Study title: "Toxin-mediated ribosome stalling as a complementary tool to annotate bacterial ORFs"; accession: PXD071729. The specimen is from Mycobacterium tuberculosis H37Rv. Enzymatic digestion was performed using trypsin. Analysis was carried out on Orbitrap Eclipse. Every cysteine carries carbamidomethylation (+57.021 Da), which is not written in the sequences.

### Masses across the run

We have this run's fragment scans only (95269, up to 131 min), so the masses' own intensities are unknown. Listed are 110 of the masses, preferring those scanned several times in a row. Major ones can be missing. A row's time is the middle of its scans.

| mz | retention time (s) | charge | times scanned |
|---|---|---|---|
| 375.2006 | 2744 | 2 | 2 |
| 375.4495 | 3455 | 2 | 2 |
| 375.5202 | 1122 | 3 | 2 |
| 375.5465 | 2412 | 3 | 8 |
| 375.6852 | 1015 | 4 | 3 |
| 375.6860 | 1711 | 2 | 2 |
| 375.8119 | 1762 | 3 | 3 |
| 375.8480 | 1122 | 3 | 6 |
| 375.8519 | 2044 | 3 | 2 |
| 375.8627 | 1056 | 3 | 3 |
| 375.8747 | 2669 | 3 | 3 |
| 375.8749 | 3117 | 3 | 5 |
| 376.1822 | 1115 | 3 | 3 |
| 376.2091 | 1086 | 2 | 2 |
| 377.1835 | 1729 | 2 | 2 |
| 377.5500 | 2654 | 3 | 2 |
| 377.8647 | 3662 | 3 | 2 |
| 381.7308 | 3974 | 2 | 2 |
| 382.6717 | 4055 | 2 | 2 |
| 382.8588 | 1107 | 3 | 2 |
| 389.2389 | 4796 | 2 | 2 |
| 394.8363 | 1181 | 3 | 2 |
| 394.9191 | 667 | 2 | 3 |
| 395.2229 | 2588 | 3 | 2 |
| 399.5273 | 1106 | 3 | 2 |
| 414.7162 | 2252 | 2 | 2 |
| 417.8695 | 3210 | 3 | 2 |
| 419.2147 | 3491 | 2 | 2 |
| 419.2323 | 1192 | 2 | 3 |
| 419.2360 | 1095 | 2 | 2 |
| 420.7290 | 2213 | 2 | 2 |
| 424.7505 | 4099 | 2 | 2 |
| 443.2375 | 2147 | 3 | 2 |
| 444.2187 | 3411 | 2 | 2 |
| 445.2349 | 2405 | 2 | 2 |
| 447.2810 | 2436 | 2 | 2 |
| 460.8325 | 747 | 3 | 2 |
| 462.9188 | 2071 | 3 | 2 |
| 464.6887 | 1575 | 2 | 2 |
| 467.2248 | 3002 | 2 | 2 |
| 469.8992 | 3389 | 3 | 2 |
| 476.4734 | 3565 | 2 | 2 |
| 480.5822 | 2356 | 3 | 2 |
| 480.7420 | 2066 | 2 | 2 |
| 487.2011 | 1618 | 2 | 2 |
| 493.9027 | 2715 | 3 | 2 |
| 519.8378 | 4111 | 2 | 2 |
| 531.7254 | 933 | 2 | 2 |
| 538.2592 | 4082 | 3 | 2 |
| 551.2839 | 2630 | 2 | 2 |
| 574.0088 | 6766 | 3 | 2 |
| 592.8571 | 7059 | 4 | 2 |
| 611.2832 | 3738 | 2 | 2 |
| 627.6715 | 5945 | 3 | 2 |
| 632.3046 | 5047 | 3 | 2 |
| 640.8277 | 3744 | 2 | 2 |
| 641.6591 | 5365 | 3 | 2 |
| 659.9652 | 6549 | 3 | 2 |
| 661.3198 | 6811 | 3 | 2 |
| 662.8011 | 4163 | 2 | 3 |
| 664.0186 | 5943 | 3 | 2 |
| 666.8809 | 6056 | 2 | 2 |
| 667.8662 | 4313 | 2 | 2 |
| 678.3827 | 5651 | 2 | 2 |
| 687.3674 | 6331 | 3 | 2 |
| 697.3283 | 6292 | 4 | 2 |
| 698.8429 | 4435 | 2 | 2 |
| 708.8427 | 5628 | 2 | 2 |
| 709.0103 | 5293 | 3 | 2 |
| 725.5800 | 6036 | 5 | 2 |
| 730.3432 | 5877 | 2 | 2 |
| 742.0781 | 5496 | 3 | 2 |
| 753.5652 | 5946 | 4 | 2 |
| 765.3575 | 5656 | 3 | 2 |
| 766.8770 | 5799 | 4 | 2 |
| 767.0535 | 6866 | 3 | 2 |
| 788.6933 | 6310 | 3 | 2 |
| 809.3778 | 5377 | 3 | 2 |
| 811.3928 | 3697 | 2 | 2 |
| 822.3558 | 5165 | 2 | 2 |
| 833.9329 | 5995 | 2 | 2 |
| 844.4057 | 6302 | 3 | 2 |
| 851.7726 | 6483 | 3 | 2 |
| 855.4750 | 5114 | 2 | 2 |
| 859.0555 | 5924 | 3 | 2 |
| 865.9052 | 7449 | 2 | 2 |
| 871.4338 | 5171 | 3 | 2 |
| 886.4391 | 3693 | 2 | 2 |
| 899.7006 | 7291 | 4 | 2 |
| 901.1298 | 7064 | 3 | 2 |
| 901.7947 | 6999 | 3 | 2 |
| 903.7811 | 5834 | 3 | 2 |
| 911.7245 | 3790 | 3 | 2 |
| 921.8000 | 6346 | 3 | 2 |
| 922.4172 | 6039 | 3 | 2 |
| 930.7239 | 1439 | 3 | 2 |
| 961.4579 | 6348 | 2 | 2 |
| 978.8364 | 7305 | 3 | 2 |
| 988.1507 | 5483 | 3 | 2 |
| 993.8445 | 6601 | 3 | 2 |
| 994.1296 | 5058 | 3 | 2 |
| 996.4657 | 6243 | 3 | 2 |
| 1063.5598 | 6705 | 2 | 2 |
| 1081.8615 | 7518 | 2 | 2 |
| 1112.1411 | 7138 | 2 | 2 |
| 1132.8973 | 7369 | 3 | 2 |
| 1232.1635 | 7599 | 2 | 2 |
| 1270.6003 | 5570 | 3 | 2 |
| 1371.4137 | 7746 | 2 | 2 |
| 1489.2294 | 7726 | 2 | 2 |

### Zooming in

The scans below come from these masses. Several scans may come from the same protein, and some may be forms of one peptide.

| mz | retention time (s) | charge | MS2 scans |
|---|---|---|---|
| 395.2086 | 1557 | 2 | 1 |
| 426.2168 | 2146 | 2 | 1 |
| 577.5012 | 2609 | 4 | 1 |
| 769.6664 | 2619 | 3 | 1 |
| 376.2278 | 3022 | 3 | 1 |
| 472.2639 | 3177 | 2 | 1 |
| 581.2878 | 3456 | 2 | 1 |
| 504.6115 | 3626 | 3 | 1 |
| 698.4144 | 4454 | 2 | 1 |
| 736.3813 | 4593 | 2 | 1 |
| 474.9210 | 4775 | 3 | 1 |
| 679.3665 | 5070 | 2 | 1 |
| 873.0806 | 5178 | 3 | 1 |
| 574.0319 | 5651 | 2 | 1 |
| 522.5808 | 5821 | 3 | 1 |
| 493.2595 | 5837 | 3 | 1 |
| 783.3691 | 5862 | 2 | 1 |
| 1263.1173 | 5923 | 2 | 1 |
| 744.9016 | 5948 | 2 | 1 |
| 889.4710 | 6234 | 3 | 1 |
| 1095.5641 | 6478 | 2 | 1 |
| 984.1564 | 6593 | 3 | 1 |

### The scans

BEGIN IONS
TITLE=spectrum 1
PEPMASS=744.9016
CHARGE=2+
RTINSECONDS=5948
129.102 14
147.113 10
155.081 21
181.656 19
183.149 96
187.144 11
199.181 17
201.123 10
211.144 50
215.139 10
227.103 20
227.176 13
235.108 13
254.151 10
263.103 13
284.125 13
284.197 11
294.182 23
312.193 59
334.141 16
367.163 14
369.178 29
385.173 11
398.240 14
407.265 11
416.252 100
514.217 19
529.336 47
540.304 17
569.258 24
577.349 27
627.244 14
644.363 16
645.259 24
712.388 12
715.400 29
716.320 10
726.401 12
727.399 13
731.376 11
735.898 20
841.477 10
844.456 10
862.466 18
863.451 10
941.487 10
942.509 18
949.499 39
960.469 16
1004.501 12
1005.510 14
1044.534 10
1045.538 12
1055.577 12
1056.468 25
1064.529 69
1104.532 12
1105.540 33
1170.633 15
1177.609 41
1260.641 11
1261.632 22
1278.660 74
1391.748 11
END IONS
Interpretation: PLTLDSFADLPTAK 99%
From: Uncharacterized protein Rv2895c (Rv2895c, P9WL31)
Matched peaks: 129.10 is y1-H2O | 147.11 is y1 | 183.15 is a2 | 187.14 is int LT-CO | 201.12 is y2-NH3 | 211.14 is b2 | 215.14 is int LT | 235.11 is int SF | 284.20 is a3 | 294.18 is b3-H2O | 312.19 is b3 | 334.14 is int FAD | 398.24 is y4-H2O | 407.27 is b4-H2O | 416.25 is y4 | 529.34 is y5 | 540.30 is b5 | 644.36 is y6 | 715.40 is y7 | 735.90 is prec-H2O^2 | 844.46 is y8-H2O | 862.47 is y8 | 949.50 is y9 | 960.47 is b9 | 1064.53 is y10 | 1177.61 is y11 | 1260.64 is y12-H2O | 1261.63 is y12-NH3 | 1278.66 is y12 | 1391.75 is y13

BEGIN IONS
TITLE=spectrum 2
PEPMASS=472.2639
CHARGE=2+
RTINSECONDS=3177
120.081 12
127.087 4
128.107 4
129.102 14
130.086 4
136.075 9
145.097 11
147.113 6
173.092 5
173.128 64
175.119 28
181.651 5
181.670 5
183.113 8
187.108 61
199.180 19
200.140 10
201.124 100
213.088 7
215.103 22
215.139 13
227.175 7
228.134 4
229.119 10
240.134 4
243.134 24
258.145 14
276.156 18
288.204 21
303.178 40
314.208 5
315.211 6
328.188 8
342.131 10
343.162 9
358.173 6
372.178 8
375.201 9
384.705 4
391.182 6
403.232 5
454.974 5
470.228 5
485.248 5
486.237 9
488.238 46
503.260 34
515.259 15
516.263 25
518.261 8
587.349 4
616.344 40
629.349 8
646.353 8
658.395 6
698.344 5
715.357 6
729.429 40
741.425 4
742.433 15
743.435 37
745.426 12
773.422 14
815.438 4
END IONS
Interpretation: DVLLQAER 99%
From: ESX-5 secretion system protein EccD5 (eccD5, P9WNP9)
Matched peaks: 175.12 is y1 | 187.11 is a2 | 215.10 is b2 | 328.19 is b3 | 358.17 is y3-NH3 | 375.20 is y3 | 485.25 is y4-H2O | 486.24 is y4-NH3 | 503.26 is y4 | 616.34 is y5 | 729.43 is y6

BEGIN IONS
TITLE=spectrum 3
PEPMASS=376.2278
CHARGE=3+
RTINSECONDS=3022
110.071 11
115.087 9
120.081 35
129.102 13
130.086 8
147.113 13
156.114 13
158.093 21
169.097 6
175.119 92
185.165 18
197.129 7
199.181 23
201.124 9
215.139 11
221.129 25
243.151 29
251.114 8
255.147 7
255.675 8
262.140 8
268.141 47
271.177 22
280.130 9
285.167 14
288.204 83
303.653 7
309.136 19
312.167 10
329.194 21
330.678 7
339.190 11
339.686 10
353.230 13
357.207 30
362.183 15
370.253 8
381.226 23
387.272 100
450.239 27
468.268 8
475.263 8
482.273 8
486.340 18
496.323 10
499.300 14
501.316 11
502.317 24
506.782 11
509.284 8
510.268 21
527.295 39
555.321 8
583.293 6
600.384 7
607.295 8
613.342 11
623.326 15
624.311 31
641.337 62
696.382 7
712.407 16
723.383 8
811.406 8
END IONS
Interpretation: QRLENVVIR 99%
From: 2-oxoglutarate oxidoreductase subunit KorA (korA, O53182)
Matched peaks: 158.09 is y1-NH3 | 175.12 is y1 | 255.15 is b4-H2O^2 | 268.14 is b2-NH3 | 271.18 is y2-NH3 | 285.17 is b2 | 288.20 is y2 | 312.17 is b5-H2O^2 | 370.25 is a3 | 381.23 is b3-NH3 | 387.27 is y3 | 468.27 is b8-NH3^2 | 486.34 is y4 | 499.30 is a4 | 509.28 is b4-H2O | 510.27 is b4-NH3 | 527.30 is b4 | 600.38 is y5 | 613.34 is a5 | 623.33 is b5-H2O | 624.31 is b5-NH3 | 641.34 is b5 | 712.41 is y6-NH3 | 723.38 is b6-NH3

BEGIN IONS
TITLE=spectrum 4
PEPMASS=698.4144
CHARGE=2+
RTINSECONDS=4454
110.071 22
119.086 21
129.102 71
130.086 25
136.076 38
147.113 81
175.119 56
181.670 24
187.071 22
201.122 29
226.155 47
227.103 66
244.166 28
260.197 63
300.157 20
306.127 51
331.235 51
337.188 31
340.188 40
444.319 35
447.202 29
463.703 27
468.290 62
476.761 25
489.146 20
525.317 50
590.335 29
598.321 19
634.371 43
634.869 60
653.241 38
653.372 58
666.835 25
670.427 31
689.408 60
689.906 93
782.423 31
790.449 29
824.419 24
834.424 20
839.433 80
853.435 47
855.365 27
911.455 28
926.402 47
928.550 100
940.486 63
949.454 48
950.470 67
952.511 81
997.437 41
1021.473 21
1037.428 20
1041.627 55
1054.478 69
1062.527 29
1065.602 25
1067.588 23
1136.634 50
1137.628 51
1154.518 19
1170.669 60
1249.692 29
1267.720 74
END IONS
Interpretation: KPEIAEANVLALK 99%
From: 2-oxoglutarate oxidoreductase subunit KorA (korA, O53182)
Matched peaks: 129.10 is y1-H2O | 130.09 is y1-NH3 | 147.11 is y1 | 226.16 is b2 | 227.10 is int PE | 260.20 is y2 | 331.24 is y3 | 337.19 is b3-H2O | 340.19 is int PEI | 444.32 is y4 | 468.29 is b4 | 476.76 is b9^2 | 634.37 is y12^2 | 634.87 is y12^2 isotope | 689.41 is prec-H2O^2 | 689.91 is prec-NH3^2 | 853.44 is b8 | 928.55 is y9 | 952.51 is b9 | 1041.63 is y10 | 1065.60 is b10 | 1136.63 is b11 | 1137.63 is b11 isotope | 1170.67 is y11 | 1249.69 is b12 | 1267.72 is y12

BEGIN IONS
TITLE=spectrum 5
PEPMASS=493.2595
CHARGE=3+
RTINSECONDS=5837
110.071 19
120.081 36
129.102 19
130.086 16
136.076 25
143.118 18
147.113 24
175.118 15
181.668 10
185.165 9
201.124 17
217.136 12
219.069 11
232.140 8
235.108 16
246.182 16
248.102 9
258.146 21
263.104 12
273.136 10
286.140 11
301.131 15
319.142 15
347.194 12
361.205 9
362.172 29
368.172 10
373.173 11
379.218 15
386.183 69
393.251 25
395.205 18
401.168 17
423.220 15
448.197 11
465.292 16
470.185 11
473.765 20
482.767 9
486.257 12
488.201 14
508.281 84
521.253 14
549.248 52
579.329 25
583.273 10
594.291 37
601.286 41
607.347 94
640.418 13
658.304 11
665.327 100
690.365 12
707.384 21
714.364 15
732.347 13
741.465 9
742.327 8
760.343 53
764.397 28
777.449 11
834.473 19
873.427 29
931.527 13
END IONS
Interpretation: TEQADLLQALYGR 99%
From: 2-oxoglutarate oxidoreductase subunit KorA (korA, O53182)
Matched peaks: 136.08 is immonium Y | 175.12 is y1 | 232.14 is y2 | 395.21 is y3 | 508.28 is y4 | 579.33 is y5 | 658.30 is b6 | 690.37 is y6-NH3 | 707.38 is y6
Apparently also in the isolation window: TFHYPGGLVDFVK (3+), giving 147.11 is y1 | 246.18 is y2 | 386.18 is b3 | 393.25 is y3 | 549.25 is b4 | 607.35 is y5 | 760.34 is b7 | 777.45 is y7 | 834.47 is y8 | 873.43 is b8 | 931.53 is y9

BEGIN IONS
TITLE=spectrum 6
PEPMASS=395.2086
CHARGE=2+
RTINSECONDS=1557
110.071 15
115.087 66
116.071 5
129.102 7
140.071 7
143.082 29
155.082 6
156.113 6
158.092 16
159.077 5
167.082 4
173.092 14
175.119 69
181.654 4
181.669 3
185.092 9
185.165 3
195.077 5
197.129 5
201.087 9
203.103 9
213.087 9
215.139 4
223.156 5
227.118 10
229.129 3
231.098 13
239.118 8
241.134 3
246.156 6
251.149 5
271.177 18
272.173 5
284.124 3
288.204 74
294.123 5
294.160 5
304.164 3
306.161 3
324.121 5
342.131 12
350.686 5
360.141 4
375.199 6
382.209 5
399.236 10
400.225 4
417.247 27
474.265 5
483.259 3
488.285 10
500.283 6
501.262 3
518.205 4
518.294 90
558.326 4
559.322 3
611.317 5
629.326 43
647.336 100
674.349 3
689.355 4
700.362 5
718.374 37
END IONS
Interpretation: AAETELR 99%
From: Protein Rv3753c (Rv3753c, O69720)
Matched peaks: 115.09 is a2 | 143.08 is b2 | 158.09 is y1-NH3 | 173.09 is int AE-CO | 175.12 is y1 | 201.09 is int AE | 203.10 is int ET-CO | 213.09 is int ET-H2O | 231.10 is int ET | 271.18 is y2-NH3 | 288.20 is y2 | 342.13 is int ETE-H2O | 350.69 is y6-H2O^2 | 360.14 is int ETE | 399.24 is y3-H2O | 417.25 is y3 | 500.28 is y4-H2O | 501.26 is y4-NH3 | 518.29 is y4 | 629.33 is y5-H2O | 647.34 is y5 | 700.36 is y6-H2O | 718.37 is y6

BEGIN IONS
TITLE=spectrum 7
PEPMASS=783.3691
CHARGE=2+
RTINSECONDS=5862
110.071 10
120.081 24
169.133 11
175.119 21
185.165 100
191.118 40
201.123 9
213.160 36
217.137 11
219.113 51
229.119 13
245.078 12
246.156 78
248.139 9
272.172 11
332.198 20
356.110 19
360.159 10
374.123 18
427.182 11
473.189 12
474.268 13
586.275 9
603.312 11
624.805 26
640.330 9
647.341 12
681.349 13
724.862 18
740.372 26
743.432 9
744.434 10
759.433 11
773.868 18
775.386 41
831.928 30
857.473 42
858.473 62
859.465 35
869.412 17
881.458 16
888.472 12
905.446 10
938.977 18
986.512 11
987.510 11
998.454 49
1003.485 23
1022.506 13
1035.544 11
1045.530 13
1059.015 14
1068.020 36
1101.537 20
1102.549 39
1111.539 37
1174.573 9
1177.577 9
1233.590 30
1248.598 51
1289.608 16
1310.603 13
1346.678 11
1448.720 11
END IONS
Interpretation: SPADCFETALEAVR 90%
From: 2-oxoglutarate oxidoreductase subunit KorA (korA, O53182)
Matched peaks: 120.08 is immonium F | 175.12 is y1 | 474.27 is y4 | 759.43 is y7 | 888.47 is y8 | 1035.54 is y9 | 1177.58 is y10-H2O | 1310.60 is y11

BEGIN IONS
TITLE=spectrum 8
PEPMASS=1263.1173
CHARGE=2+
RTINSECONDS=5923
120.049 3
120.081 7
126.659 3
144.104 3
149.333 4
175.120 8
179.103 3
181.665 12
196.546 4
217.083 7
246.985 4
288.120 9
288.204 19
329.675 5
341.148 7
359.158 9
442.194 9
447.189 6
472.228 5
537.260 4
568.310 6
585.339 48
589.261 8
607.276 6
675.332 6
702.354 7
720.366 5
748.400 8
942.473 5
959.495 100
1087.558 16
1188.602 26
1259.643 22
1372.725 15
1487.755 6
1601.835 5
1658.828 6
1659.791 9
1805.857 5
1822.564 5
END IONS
Interpretation: FTSEAALFGNDLATQPNYPAEIR 99%
From: 2-oxoglutarate oxidoreductase subunit KorA (korA, O53182)
Matched peaks: 120.08 is immonium F | 175.12 is y1 | 217.08 is int SE | 288.12 is int SEA | 288.20 is y2 | 359.16 is int SEAA | 447.19 is b4-H2O | 568.31 is y5-NH3 | 585.34 is y5 | 589.26 is b6-H2O | 607.28 is b6 | 702.35 is b7-H2O | 720.37 is b7 | 748.40 is y6 | 942.47 is y8-NH3 | 959.50 is y8 | 1087.56 is y9 | 1188.60 is y10 | 1259.64 is y11 | 1372.73 is y12 | 1487.76 is y13 | 1658.83 is y15

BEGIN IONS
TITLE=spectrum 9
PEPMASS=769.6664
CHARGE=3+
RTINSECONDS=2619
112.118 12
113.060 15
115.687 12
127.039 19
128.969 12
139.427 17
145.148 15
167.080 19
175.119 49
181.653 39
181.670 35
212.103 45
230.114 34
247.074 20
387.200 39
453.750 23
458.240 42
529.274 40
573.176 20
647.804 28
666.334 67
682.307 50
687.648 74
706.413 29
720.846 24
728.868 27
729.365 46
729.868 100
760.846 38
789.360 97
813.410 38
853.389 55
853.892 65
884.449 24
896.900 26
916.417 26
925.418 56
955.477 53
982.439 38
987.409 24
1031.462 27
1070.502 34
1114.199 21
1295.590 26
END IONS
Interpretation: MDPNGSGAGPESHDAAFHAAPDR 99%
From: 2-oxoglutarate oxidoreductase subunit KorA (korA, O53182)
Matched peaks: 175.12 is y1 | 212.10 is int PN | 247.07 is b2 | 387.20 is y3 | 458.24 is y4 | 529.27 is y5 | 647.80 is y12^2 | 666.33 is y6 | 687.65 is y21^3 | 760.85 is y14^2 | 789.36 is y15^2 | 813.41 is y7 | 853.39 is y17^2 | 853.89 is y17^2 isotope | 884.45 is y8 | 896.90 is y18^2 | 916.42 is y19-H2O^2 | 925.42 is y19^2 | 955.48 is y9 | 982.44 is y20^2 | 1070.50 is y10

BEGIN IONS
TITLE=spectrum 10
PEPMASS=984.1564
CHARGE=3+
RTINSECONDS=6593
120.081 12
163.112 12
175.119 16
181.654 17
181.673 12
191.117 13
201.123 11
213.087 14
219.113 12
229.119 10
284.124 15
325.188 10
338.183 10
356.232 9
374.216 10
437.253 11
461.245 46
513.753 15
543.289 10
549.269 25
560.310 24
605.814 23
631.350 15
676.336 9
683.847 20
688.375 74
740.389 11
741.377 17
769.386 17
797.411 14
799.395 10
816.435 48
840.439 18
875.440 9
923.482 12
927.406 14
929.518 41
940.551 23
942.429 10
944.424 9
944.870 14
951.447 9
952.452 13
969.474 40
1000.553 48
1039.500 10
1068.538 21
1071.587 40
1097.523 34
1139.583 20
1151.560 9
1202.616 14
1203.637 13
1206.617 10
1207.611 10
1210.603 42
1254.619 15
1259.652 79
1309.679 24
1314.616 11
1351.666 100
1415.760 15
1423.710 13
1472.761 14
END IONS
Interpretation: AFIEVAGPDDEIGLTAPDAVEVNW(+3.99)VYR 85%
From: Uncharacterized protein Rv2895c (Rv2895c, P9WL31)
Matched peaks: 120.08 is immonium F | 175.12 is y1 | 191.12 is a2 | 219.11 is b2 | 284.12 is int APD | 325.19 is int VAGP | 338.18 is y2 | 437.25 is y3 | 461.25 is b4 | 560.31 is b5 | 631.35 is b6 | 676.34 is y11^2 | 688.38 is b7 | 741.38 is y5 | 840.44 is y6 | 952.45 is y7-NH3 | 969.47 is y7 | 1068.54 is y8 | 1139.58 is y9 | 1151.56 is y21-H2O^2 | 1254.62 is y10 | 1314.62 is b13 | 1351.67 is y11

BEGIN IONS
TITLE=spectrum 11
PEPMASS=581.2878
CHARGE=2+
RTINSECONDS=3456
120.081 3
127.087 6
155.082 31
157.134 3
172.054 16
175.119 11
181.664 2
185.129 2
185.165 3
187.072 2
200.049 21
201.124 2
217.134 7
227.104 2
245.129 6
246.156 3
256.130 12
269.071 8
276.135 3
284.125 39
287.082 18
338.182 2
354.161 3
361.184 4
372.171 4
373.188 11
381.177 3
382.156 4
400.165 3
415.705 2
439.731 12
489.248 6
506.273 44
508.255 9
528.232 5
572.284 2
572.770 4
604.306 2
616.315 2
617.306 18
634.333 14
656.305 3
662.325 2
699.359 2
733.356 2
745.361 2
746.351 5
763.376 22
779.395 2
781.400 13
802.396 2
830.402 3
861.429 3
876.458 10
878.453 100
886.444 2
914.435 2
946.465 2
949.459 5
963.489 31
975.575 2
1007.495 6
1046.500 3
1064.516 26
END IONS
Interpretation: PGEPFQPYAR 99%
From: 2-oxoglutarate oxidoreductase subunit KorA (korA, O53182)
Matched peaks: 120.08 is immonium F | 127.09 is a2 | 155.08 is b2 | 175.12 is y1 | 187.07 is int GE | 217.13 is int PF-CO | 227.10 is int EP | 245.13 is int PF | 246.16 is y2 | 256.13 is a3 | 276.14 is int FQ | 284.13 is b3 | 373.19 is int PFQ | 381.18 is b4 | 439.73 is y7^2 | 489.25 is y4-NH3 | 506.27 is y4 | 572.28 is prec-H2O^2 | 572.77 is prec-NH3^2 | 617.31 is y5-NH3 | 634.33 is y5 | 656.31 is b6 | 781.40 is y6 | 861.43 is y7-NH3 | 878.45 is y7 | 1007.50 is y8 | 1046.50 is y9-H2O | 1064.52 is y9

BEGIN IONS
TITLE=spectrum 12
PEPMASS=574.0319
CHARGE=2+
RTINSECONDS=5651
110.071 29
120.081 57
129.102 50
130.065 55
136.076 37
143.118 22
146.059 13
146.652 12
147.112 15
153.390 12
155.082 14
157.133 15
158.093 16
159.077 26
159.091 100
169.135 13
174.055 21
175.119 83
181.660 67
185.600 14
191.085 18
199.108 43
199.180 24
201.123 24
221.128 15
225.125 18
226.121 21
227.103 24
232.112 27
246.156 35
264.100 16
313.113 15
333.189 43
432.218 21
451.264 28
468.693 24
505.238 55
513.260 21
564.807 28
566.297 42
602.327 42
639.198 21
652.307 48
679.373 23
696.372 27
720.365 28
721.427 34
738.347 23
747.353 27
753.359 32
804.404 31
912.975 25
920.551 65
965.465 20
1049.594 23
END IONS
Interpretation: no reliable match

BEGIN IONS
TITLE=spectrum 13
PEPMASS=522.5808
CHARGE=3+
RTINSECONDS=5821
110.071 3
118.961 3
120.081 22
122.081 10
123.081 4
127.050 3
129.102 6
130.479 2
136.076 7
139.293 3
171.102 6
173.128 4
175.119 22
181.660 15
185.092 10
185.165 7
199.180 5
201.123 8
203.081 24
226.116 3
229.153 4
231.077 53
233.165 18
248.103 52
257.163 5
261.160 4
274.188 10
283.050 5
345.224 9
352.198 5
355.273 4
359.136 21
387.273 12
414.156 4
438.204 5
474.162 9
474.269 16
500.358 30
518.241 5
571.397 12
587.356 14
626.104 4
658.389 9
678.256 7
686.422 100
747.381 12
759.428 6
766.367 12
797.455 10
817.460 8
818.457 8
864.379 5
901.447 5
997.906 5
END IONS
Interpretation: SPADCFETALEAVR 99%
From: 2-oxoglutarate oxidoreductase subunit KorA (korA, O53182)
Matched peaks: 120.08 is immonium F | 175.12 is y1 | 185.09 is b2 | 257.16 is y2-NH3 | 274.19 is y2 | 345.22 is y3 | 474.27 is y4 | 587.36 is y5 | 658.39 is y6 | 678.26 is b6

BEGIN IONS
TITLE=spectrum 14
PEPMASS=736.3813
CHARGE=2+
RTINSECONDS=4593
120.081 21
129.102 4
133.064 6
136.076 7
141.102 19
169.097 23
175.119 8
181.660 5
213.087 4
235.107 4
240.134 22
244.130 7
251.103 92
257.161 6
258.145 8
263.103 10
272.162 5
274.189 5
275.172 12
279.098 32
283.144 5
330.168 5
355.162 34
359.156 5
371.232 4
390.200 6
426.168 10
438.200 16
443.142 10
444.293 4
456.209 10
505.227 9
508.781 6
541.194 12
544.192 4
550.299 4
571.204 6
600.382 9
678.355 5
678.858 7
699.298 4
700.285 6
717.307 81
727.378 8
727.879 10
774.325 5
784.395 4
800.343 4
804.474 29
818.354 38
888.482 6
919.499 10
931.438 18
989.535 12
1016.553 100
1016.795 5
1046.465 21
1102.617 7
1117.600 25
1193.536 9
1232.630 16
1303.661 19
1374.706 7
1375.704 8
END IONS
Interpretation: PAADTPDGFGVAVVR 99%
From: Protein Rv3753c (Rv3753c, O69720)
Matched peaks: 120.08 is immonium F | 141.10 is a2 | 169.10 is b2 | 175.12 is y1 | 213.09 is int PD | 240.13 is b3 | 257.16 is y2-NH3 | 274.19 is y2 | 355.16 is b4 | 359.16 is int AADT | 438.20 is b5-H2O | 444.29 is y4 | 456.21 is b5 | 508.78 is y10^2 | 550.30 is y11-H2O^2 | 600.38 is y6 | 727.38 is prec-H2O^2 | 727.88 is prec-H2O^2 isotope | 804.47 is y8 | 919.50 is y9 | 1016.55 is y10 | 1117.60 is y11 | 1232.63 is y12 | 1303.66 is y13 | 1374.71 is y14 | 1375.70 is y14 isotope

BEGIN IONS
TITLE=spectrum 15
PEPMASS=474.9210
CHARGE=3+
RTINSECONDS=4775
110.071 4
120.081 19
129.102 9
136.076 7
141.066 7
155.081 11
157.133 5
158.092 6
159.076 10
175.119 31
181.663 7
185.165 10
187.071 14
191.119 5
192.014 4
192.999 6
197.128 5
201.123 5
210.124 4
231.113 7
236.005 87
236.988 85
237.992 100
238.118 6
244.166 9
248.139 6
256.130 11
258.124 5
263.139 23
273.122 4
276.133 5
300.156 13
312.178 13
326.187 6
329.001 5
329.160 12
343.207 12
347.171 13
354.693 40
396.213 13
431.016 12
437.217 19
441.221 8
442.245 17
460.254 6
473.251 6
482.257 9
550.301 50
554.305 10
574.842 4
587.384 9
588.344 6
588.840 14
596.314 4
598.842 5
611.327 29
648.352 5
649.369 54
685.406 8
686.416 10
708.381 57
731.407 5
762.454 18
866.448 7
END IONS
Interpretation: QFAIPGTPGLEHR 99%
From: 2-oxoglutarate oxidoreductase subunit KorA (korA, O53182)
Matched peaks: 110.07 is immonium H | 120.08 is immonium F | 158.09 is y1-NH3 | 175.12 is y1 | 238.12 is int PGT-H2O | 248.14 is a2 | 256.13 is int PGT | 258.12 is b2-H2O | 276.13 is b2 | 312.18 is y2 | 329.16 is b3-H2O | 347.17 is b3 | 354.69 is y6^2 | 396.21 is y7-H2O^2 | 441.22 is y3 | 442.25 is b4-H2O | 460.25 is b4 | 473.25 is y9-H2O^2 | 482.26 is y9^2 | 554.31 is y4 | 596.31 is b6-H2O | 611.33 is y5 | 708.38 is y6 | 866.45 is y8
Apparently also in the isolation window: GEIVLFDR (2+), giving 187.07 is b2 | 300.16 is b3 | 437.22 is y3 | 550.30 is y4 | 649.37 is y5 | 762.45 is y6

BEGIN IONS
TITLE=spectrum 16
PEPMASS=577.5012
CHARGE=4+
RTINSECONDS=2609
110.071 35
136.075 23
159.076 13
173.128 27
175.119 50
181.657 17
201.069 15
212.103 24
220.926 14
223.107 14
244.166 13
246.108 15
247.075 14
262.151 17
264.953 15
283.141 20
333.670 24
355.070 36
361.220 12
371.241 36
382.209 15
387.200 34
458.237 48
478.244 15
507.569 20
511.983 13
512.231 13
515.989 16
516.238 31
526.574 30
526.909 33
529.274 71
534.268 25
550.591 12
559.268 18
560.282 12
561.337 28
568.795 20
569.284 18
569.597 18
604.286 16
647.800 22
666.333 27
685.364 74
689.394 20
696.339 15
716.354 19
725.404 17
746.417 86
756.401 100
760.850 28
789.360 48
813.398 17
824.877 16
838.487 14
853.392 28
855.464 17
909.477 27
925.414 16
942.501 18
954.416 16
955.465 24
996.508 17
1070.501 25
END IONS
Same neutral mass as scan 9, in a different charge state and at about the same time. Recurring here: that scan's y6, y7, y10, y12^2, y14^2, y15^2, y17^2 and y19^2.
Interpretation: MDPNGSGAGPESHDAAFHAAPDR 99%
From: 2-oxoglutarate oxidoreductase subunit KorA (korA, O53182)
Matched peaks: 110.07 is immonium H | 175.12 is y1 | 247.08 is b2 | 283.14 is int GAGP | 333.67 is y6^2 | 387.20 is y3 | 458.24 is y4 | 478.24 is y9^2 | 507.57 is y14^3 | 515.99 is y21^4 | 516.24 is y21^4 isotope | 526.57 is y15^3 | 526.91 is y15^3 isotope | 529.27 is y5 | 604.29 is y11^2 | 647.80 is y12^2 | 666.33 is y6 | 760.85 is y14^2 | 789.36 is y15^2 | 813.40 is y7 | 824.88 is y16^2 | 853.39 is y17^2 | 925.41 is y19^2 | 1070.50 is y10
Apparently also in the isolation window: TGSYGQSIVSR (2+), giving 159.08 is b2 | 246.11 is b3 | 262.15 is y2 | 361.22 is y3 | 561.34 is y5 | 689.39 is y6 | 746.42 is y7 | 909.48 is y8 | 996.51 is y9

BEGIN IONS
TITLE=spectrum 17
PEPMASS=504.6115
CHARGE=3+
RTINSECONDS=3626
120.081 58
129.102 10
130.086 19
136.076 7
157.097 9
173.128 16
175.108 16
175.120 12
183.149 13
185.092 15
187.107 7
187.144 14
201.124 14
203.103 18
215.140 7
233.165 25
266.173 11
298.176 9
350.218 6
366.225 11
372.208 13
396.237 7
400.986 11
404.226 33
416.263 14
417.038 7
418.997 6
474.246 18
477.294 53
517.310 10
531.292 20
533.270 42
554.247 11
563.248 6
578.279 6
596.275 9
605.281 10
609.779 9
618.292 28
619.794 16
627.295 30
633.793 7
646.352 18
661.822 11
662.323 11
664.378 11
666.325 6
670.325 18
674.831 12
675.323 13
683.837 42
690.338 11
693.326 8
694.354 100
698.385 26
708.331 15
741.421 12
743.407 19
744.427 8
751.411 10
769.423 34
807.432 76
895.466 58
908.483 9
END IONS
Interpretation: LRELGEAPLEATGR 90%
From: ESX-5 secretion system protein EccD5 (eccD5, P9WNP9)
Matched peaks: 175.12 is y1 | 372.21 is y7^2 | 404.23 is y4 | 533.27 is y5 | 646.35 is y6 | 698.39 is b6 | 743.41 is y7 | 751.41 is b7-H2O | 769.42 is b7
Apparently also in the isolation window: TTIYDQLR (2+), giving 203.10 is b2 | 416.26 is y3 | 531.29 is y4 | 694.35 is y5 | 908.48 is y7

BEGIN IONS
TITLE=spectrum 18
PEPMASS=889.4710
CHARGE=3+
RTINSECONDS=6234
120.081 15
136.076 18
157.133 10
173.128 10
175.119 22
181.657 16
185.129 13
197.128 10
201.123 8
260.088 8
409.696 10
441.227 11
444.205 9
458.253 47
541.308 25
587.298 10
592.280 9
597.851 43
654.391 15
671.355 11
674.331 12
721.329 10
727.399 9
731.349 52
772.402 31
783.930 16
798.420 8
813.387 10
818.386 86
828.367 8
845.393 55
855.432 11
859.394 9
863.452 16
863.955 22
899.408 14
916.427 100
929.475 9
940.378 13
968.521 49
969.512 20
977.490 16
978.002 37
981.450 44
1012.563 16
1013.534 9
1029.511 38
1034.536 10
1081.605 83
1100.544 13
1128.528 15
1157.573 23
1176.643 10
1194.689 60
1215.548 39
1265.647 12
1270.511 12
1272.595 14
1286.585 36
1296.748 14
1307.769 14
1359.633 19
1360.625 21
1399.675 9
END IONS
Interpretation: IAVSYHTPVILLSDGAIANGSEPWR 99%
From: 2-oxoglutarate oxidoreductase subunit KorA (korA, O53182)
Matched peaks: 136.08 is immonium Y | 157.13 is a2 | 173.13 is int LS-CO | 175.12 is y1 | 185.13 is b2 | 197.13 is int PV | 201.12 is int LS | 260.09 is int SDG | 441.23 is y3-NH3 | 458.25 is y3 | 541.31 is b10^2 | 587.30 is y4 | 597.85 is b11^2 | 654.39 is b12^2 | 671.36 is b6 | 674.33 is y5 | 731.35 is y6 | 772.40 is b7 | 783.93 is b15^2 | 828.37 is y7-NH3 | 845.39 is y7 | 899.41 is y8-NH3 | 916.43 is y8 | 968.52 is b9 | 1029.51 is y9 | 1081.61 is b10 | 1100.54 is y10 | 1157.57 is y11 | 1194.69 is b11 | 1272.60 is y12 | 1307.77 is b12 | 1359.63 is y13 | 1360.63 is y13 isotope
Apparently also in the isolation window: FTCTTDVDMAQIASFYPGAMSEAR (3+), giving 721.33 is y7 | 818.39 is y8 | 940.38 is b8 | 981.45 is y9 | 1215.55 is y11 | 1270.51 is b11 | 1286.59 is y12 | 1399.68 is y13

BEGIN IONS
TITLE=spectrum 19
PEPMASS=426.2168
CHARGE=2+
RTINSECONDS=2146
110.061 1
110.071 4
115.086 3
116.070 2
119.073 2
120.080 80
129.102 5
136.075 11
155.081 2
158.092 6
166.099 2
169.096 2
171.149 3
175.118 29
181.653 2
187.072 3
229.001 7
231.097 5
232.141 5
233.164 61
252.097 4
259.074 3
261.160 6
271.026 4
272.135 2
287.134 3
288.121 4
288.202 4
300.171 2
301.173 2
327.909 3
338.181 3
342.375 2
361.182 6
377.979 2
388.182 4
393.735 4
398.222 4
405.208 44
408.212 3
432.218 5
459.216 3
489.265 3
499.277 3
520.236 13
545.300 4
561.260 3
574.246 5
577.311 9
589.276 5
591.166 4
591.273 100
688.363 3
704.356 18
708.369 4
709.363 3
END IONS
Interpretation: FIADTER 99%
From: ESX-5 secretion system protein EccD5 (eccD5, P9WNP9)
Matched peaks: 120.08 is immonium F | 158.09 is y1-NH3 | 175.12 is y1 | 187.07 is int AD | 231.10 is int TE | 233.16 is a2 | 261.16 is b2 | 287.13 is y2-NH3 | 288.12 is int ADT | 388.18 is y3-NH3 | 405.21 is y3 | 520.24 is y4 | 574.25 is y5-NH3 | 591.27 is y5 | 704.36 is y6

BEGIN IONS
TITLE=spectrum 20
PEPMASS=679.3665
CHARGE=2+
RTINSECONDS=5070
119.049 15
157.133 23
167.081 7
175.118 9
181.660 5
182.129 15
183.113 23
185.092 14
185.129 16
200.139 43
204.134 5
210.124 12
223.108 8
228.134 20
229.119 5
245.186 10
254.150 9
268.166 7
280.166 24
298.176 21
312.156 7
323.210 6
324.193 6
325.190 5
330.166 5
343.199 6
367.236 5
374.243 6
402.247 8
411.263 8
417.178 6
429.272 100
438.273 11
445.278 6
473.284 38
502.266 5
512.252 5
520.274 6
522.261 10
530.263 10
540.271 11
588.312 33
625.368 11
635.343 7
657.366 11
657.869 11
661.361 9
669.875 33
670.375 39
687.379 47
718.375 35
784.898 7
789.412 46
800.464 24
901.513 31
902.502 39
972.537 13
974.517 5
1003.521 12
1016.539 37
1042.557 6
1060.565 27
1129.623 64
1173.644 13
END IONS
Interpretation: unidentified
Seems to contain ions of: QVLDTLVDAGVAR (2+), giving 175.12 is y1 | 228.13 is b2 | 402.25 is y4 | 473.28 is y5 | 588.31 is y6 | 670.38 is b6 | 687.38 is y7 | 800.46 is y8 | 901.51 is y9 | 1016.54 is y10 | 1129.62 is y11

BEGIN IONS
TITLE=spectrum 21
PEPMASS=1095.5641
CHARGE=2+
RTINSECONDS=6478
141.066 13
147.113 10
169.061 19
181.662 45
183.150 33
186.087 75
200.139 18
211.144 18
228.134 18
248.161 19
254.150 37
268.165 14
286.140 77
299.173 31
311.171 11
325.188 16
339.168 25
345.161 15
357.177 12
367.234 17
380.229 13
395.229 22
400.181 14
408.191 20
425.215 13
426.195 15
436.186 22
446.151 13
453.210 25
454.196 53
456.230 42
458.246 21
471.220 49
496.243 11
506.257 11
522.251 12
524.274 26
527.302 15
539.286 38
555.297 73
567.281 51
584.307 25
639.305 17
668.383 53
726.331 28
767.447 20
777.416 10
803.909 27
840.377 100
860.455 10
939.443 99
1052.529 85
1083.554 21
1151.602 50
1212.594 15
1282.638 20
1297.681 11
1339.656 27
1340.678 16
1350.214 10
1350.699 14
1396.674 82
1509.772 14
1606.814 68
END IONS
Interpretation: ANIGDLPLGGMVIVNSDEFTK 99%
From: 2-oxoglutarate oxidoreductase subunit KorA (korA, O53182)
Matched peaks: 147.11 is y1 | 169.06 is b2-NH3 | 183.15 is int LP-CO | 186.09 is b2 | 200.14 is int NI-CO | 211.14 is int LP | 228.13 is int NI | 248.16 is y2 | 268.17 is int PLG | 286.14 is int IGD | 299.17 is b3 | 325.19 is int PLGG | 339.17 is b4-NH3 | 345.16 is int GGMV | 395.23 is y3 | 400.18 is int NIGD | 446.15 is int NSDE | 453.21 is b5-H2O | 454.20 is b5-NH3 | 456.23 is int PLGGM | 471.22 is b5 | 506.26 is y4-H2O | 524.27 is y4 | 555.30 is int PLGGMV | 567.28 is b6-NH3 | 584.31 is b6 | 639.31 is y5 | 726.33 is y6 | 777.42 is b8-NH3 | 803.91 is y15^2 | 840.38 is y7 | 860.46 is y16^2 | 939.44 is y8 | 1052.53 is y9 | 1151.60 is y10 | 1282.64 is y11 | 1339.66 is y12 | 1396.67 is y13 | 1509.77 is y14 | 1606.81 is y15

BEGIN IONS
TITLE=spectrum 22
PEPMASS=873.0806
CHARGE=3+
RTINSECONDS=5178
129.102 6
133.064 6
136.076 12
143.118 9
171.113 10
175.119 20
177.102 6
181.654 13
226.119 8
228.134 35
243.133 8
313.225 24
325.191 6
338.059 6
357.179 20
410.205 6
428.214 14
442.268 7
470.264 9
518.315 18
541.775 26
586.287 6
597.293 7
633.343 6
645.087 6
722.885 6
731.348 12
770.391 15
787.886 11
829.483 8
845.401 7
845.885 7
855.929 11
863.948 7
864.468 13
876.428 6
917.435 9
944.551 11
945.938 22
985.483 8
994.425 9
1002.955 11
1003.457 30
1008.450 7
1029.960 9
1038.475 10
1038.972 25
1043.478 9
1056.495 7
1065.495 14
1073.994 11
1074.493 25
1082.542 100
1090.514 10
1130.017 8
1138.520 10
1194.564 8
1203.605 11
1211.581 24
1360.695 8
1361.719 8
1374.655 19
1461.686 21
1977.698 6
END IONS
Interpretation: IGGLEAAN(+0.98)GSGDISYEPTNHDLMVR 95%
From: 2-oxoglutarate oxidoreductase subunit KorA (korA, O53182)
Matched peaks: 136.08 is immonium Y | 143.12 is a2 | 171.11 is b2 | 175.12 is y1 | 228.13 is b3 | 243.13 is int LE | 357.18 is int GGLE | 442.27 is a5 | 470.26 is b5 | 518.32 is y4 | 541.78 is y9^2 | 597.29 is y10-H2O^2 | 633.34 is y5 | 731.35 is y12^2 | 770.39 is y6 | 787.89 is y13^2 | 845.40 is y14^2 | 917.44 is y16^2 | 945.94 is y17^2 | 985.48 is y8 | 1003.46 is y18^2 | 1029.96 is y19-H2O^2 | 1038.97 is y19^2 | 1043.48 is b12 | 1074.49 is y20^2 | 1082.54 is y9 | 1130.02 is y21-H2O^2 | 1194.56 is y10-NH3 | 1211.58 is y10 | 1374.66 is y11 | 1461.69 is y12

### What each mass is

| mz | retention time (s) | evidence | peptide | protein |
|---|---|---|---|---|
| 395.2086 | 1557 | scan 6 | AAETELR | Rv3753c |
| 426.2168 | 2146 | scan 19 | FIADTER | eccD5 |
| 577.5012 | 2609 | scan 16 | MDPNGSGAGPESHDAAFHAAPDR | korA |
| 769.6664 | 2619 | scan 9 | MDPNGSGAGPESHDAAFHAAPDR | korA |
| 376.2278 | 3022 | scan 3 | QRLENVVIR | korA |
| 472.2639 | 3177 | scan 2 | DVLLQAER | eccD5 |
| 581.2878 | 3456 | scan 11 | PGEPFQPYAR | korA |
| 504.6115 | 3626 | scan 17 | LRELGEAPLEATGR | eccD5 |
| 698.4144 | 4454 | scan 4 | KPEIAEANVLALK | korA |
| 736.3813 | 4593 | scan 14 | PAADTPDGFGVAVVR | Rv3753c |
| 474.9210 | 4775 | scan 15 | QFAIPGTPGLEHR | korA |
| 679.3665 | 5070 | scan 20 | unlabelled | - |
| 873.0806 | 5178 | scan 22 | IGGLEAAN(+0.98)GSGDISYEPTNHDLMVR | korA |
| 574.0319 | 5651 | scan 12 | unlabelled | - |
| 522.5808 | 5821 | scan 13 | SPADCFETALEAVR | korA |
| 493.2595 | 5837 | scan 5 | TEQADLLQALYGR | korA |
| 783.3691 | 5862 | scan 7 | SPADCFETALEAVR | korA |
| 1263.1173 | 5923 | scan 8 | FTSEAALFGNDLATQPNYPAEIR | korA |
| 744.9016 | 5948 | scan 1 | PLTLDSFADLPTAK | Rv2895c |
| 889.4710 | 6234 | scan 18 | IAVSYHTPVILLSDGAIANGSEPWR | korA |
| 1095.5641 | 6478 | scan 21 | ANIGDLPLGGMVIVNSDEFTK | korA |
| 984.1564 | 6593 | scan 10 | AFIEVAGPDDEIGLTAPDAVEVNW(+3.99)VYR | Rv2895c |

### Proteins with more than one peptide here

- Scans 1 and 10: 2 peptides of Uncharacterized protein Rv2895c (Rv2895c, P9WL31). These scans cover residues 61-74 and 164-190 of its 283 residues.
- Scans 2, 17 and 19: 3 peptides of ESX-5 secretion system protein EccD5 (eccD5, P9WNP9). These scans cover residues 58-71, 105-111 and 348-355 of its 503 residues.
- Scans 3, 4, 5, 7, 8, 9, 11, 13, 15, 16, 18, 21 and 22: 11 peptides of 2-oxoglutarate oxidoreductase subunit KorA (korA, O53182). These scans cover residues 1-32, 48-70, 111-131, 211-223, 369-381, 394-432, 449-458 and 466-503 of its 653 residues.
- Scans 6 and 14: 2 peptides of Protein Rv3753c (Rv3753c, O69720). These scans cover residues 11-25 and 45-51 of its 173 residues.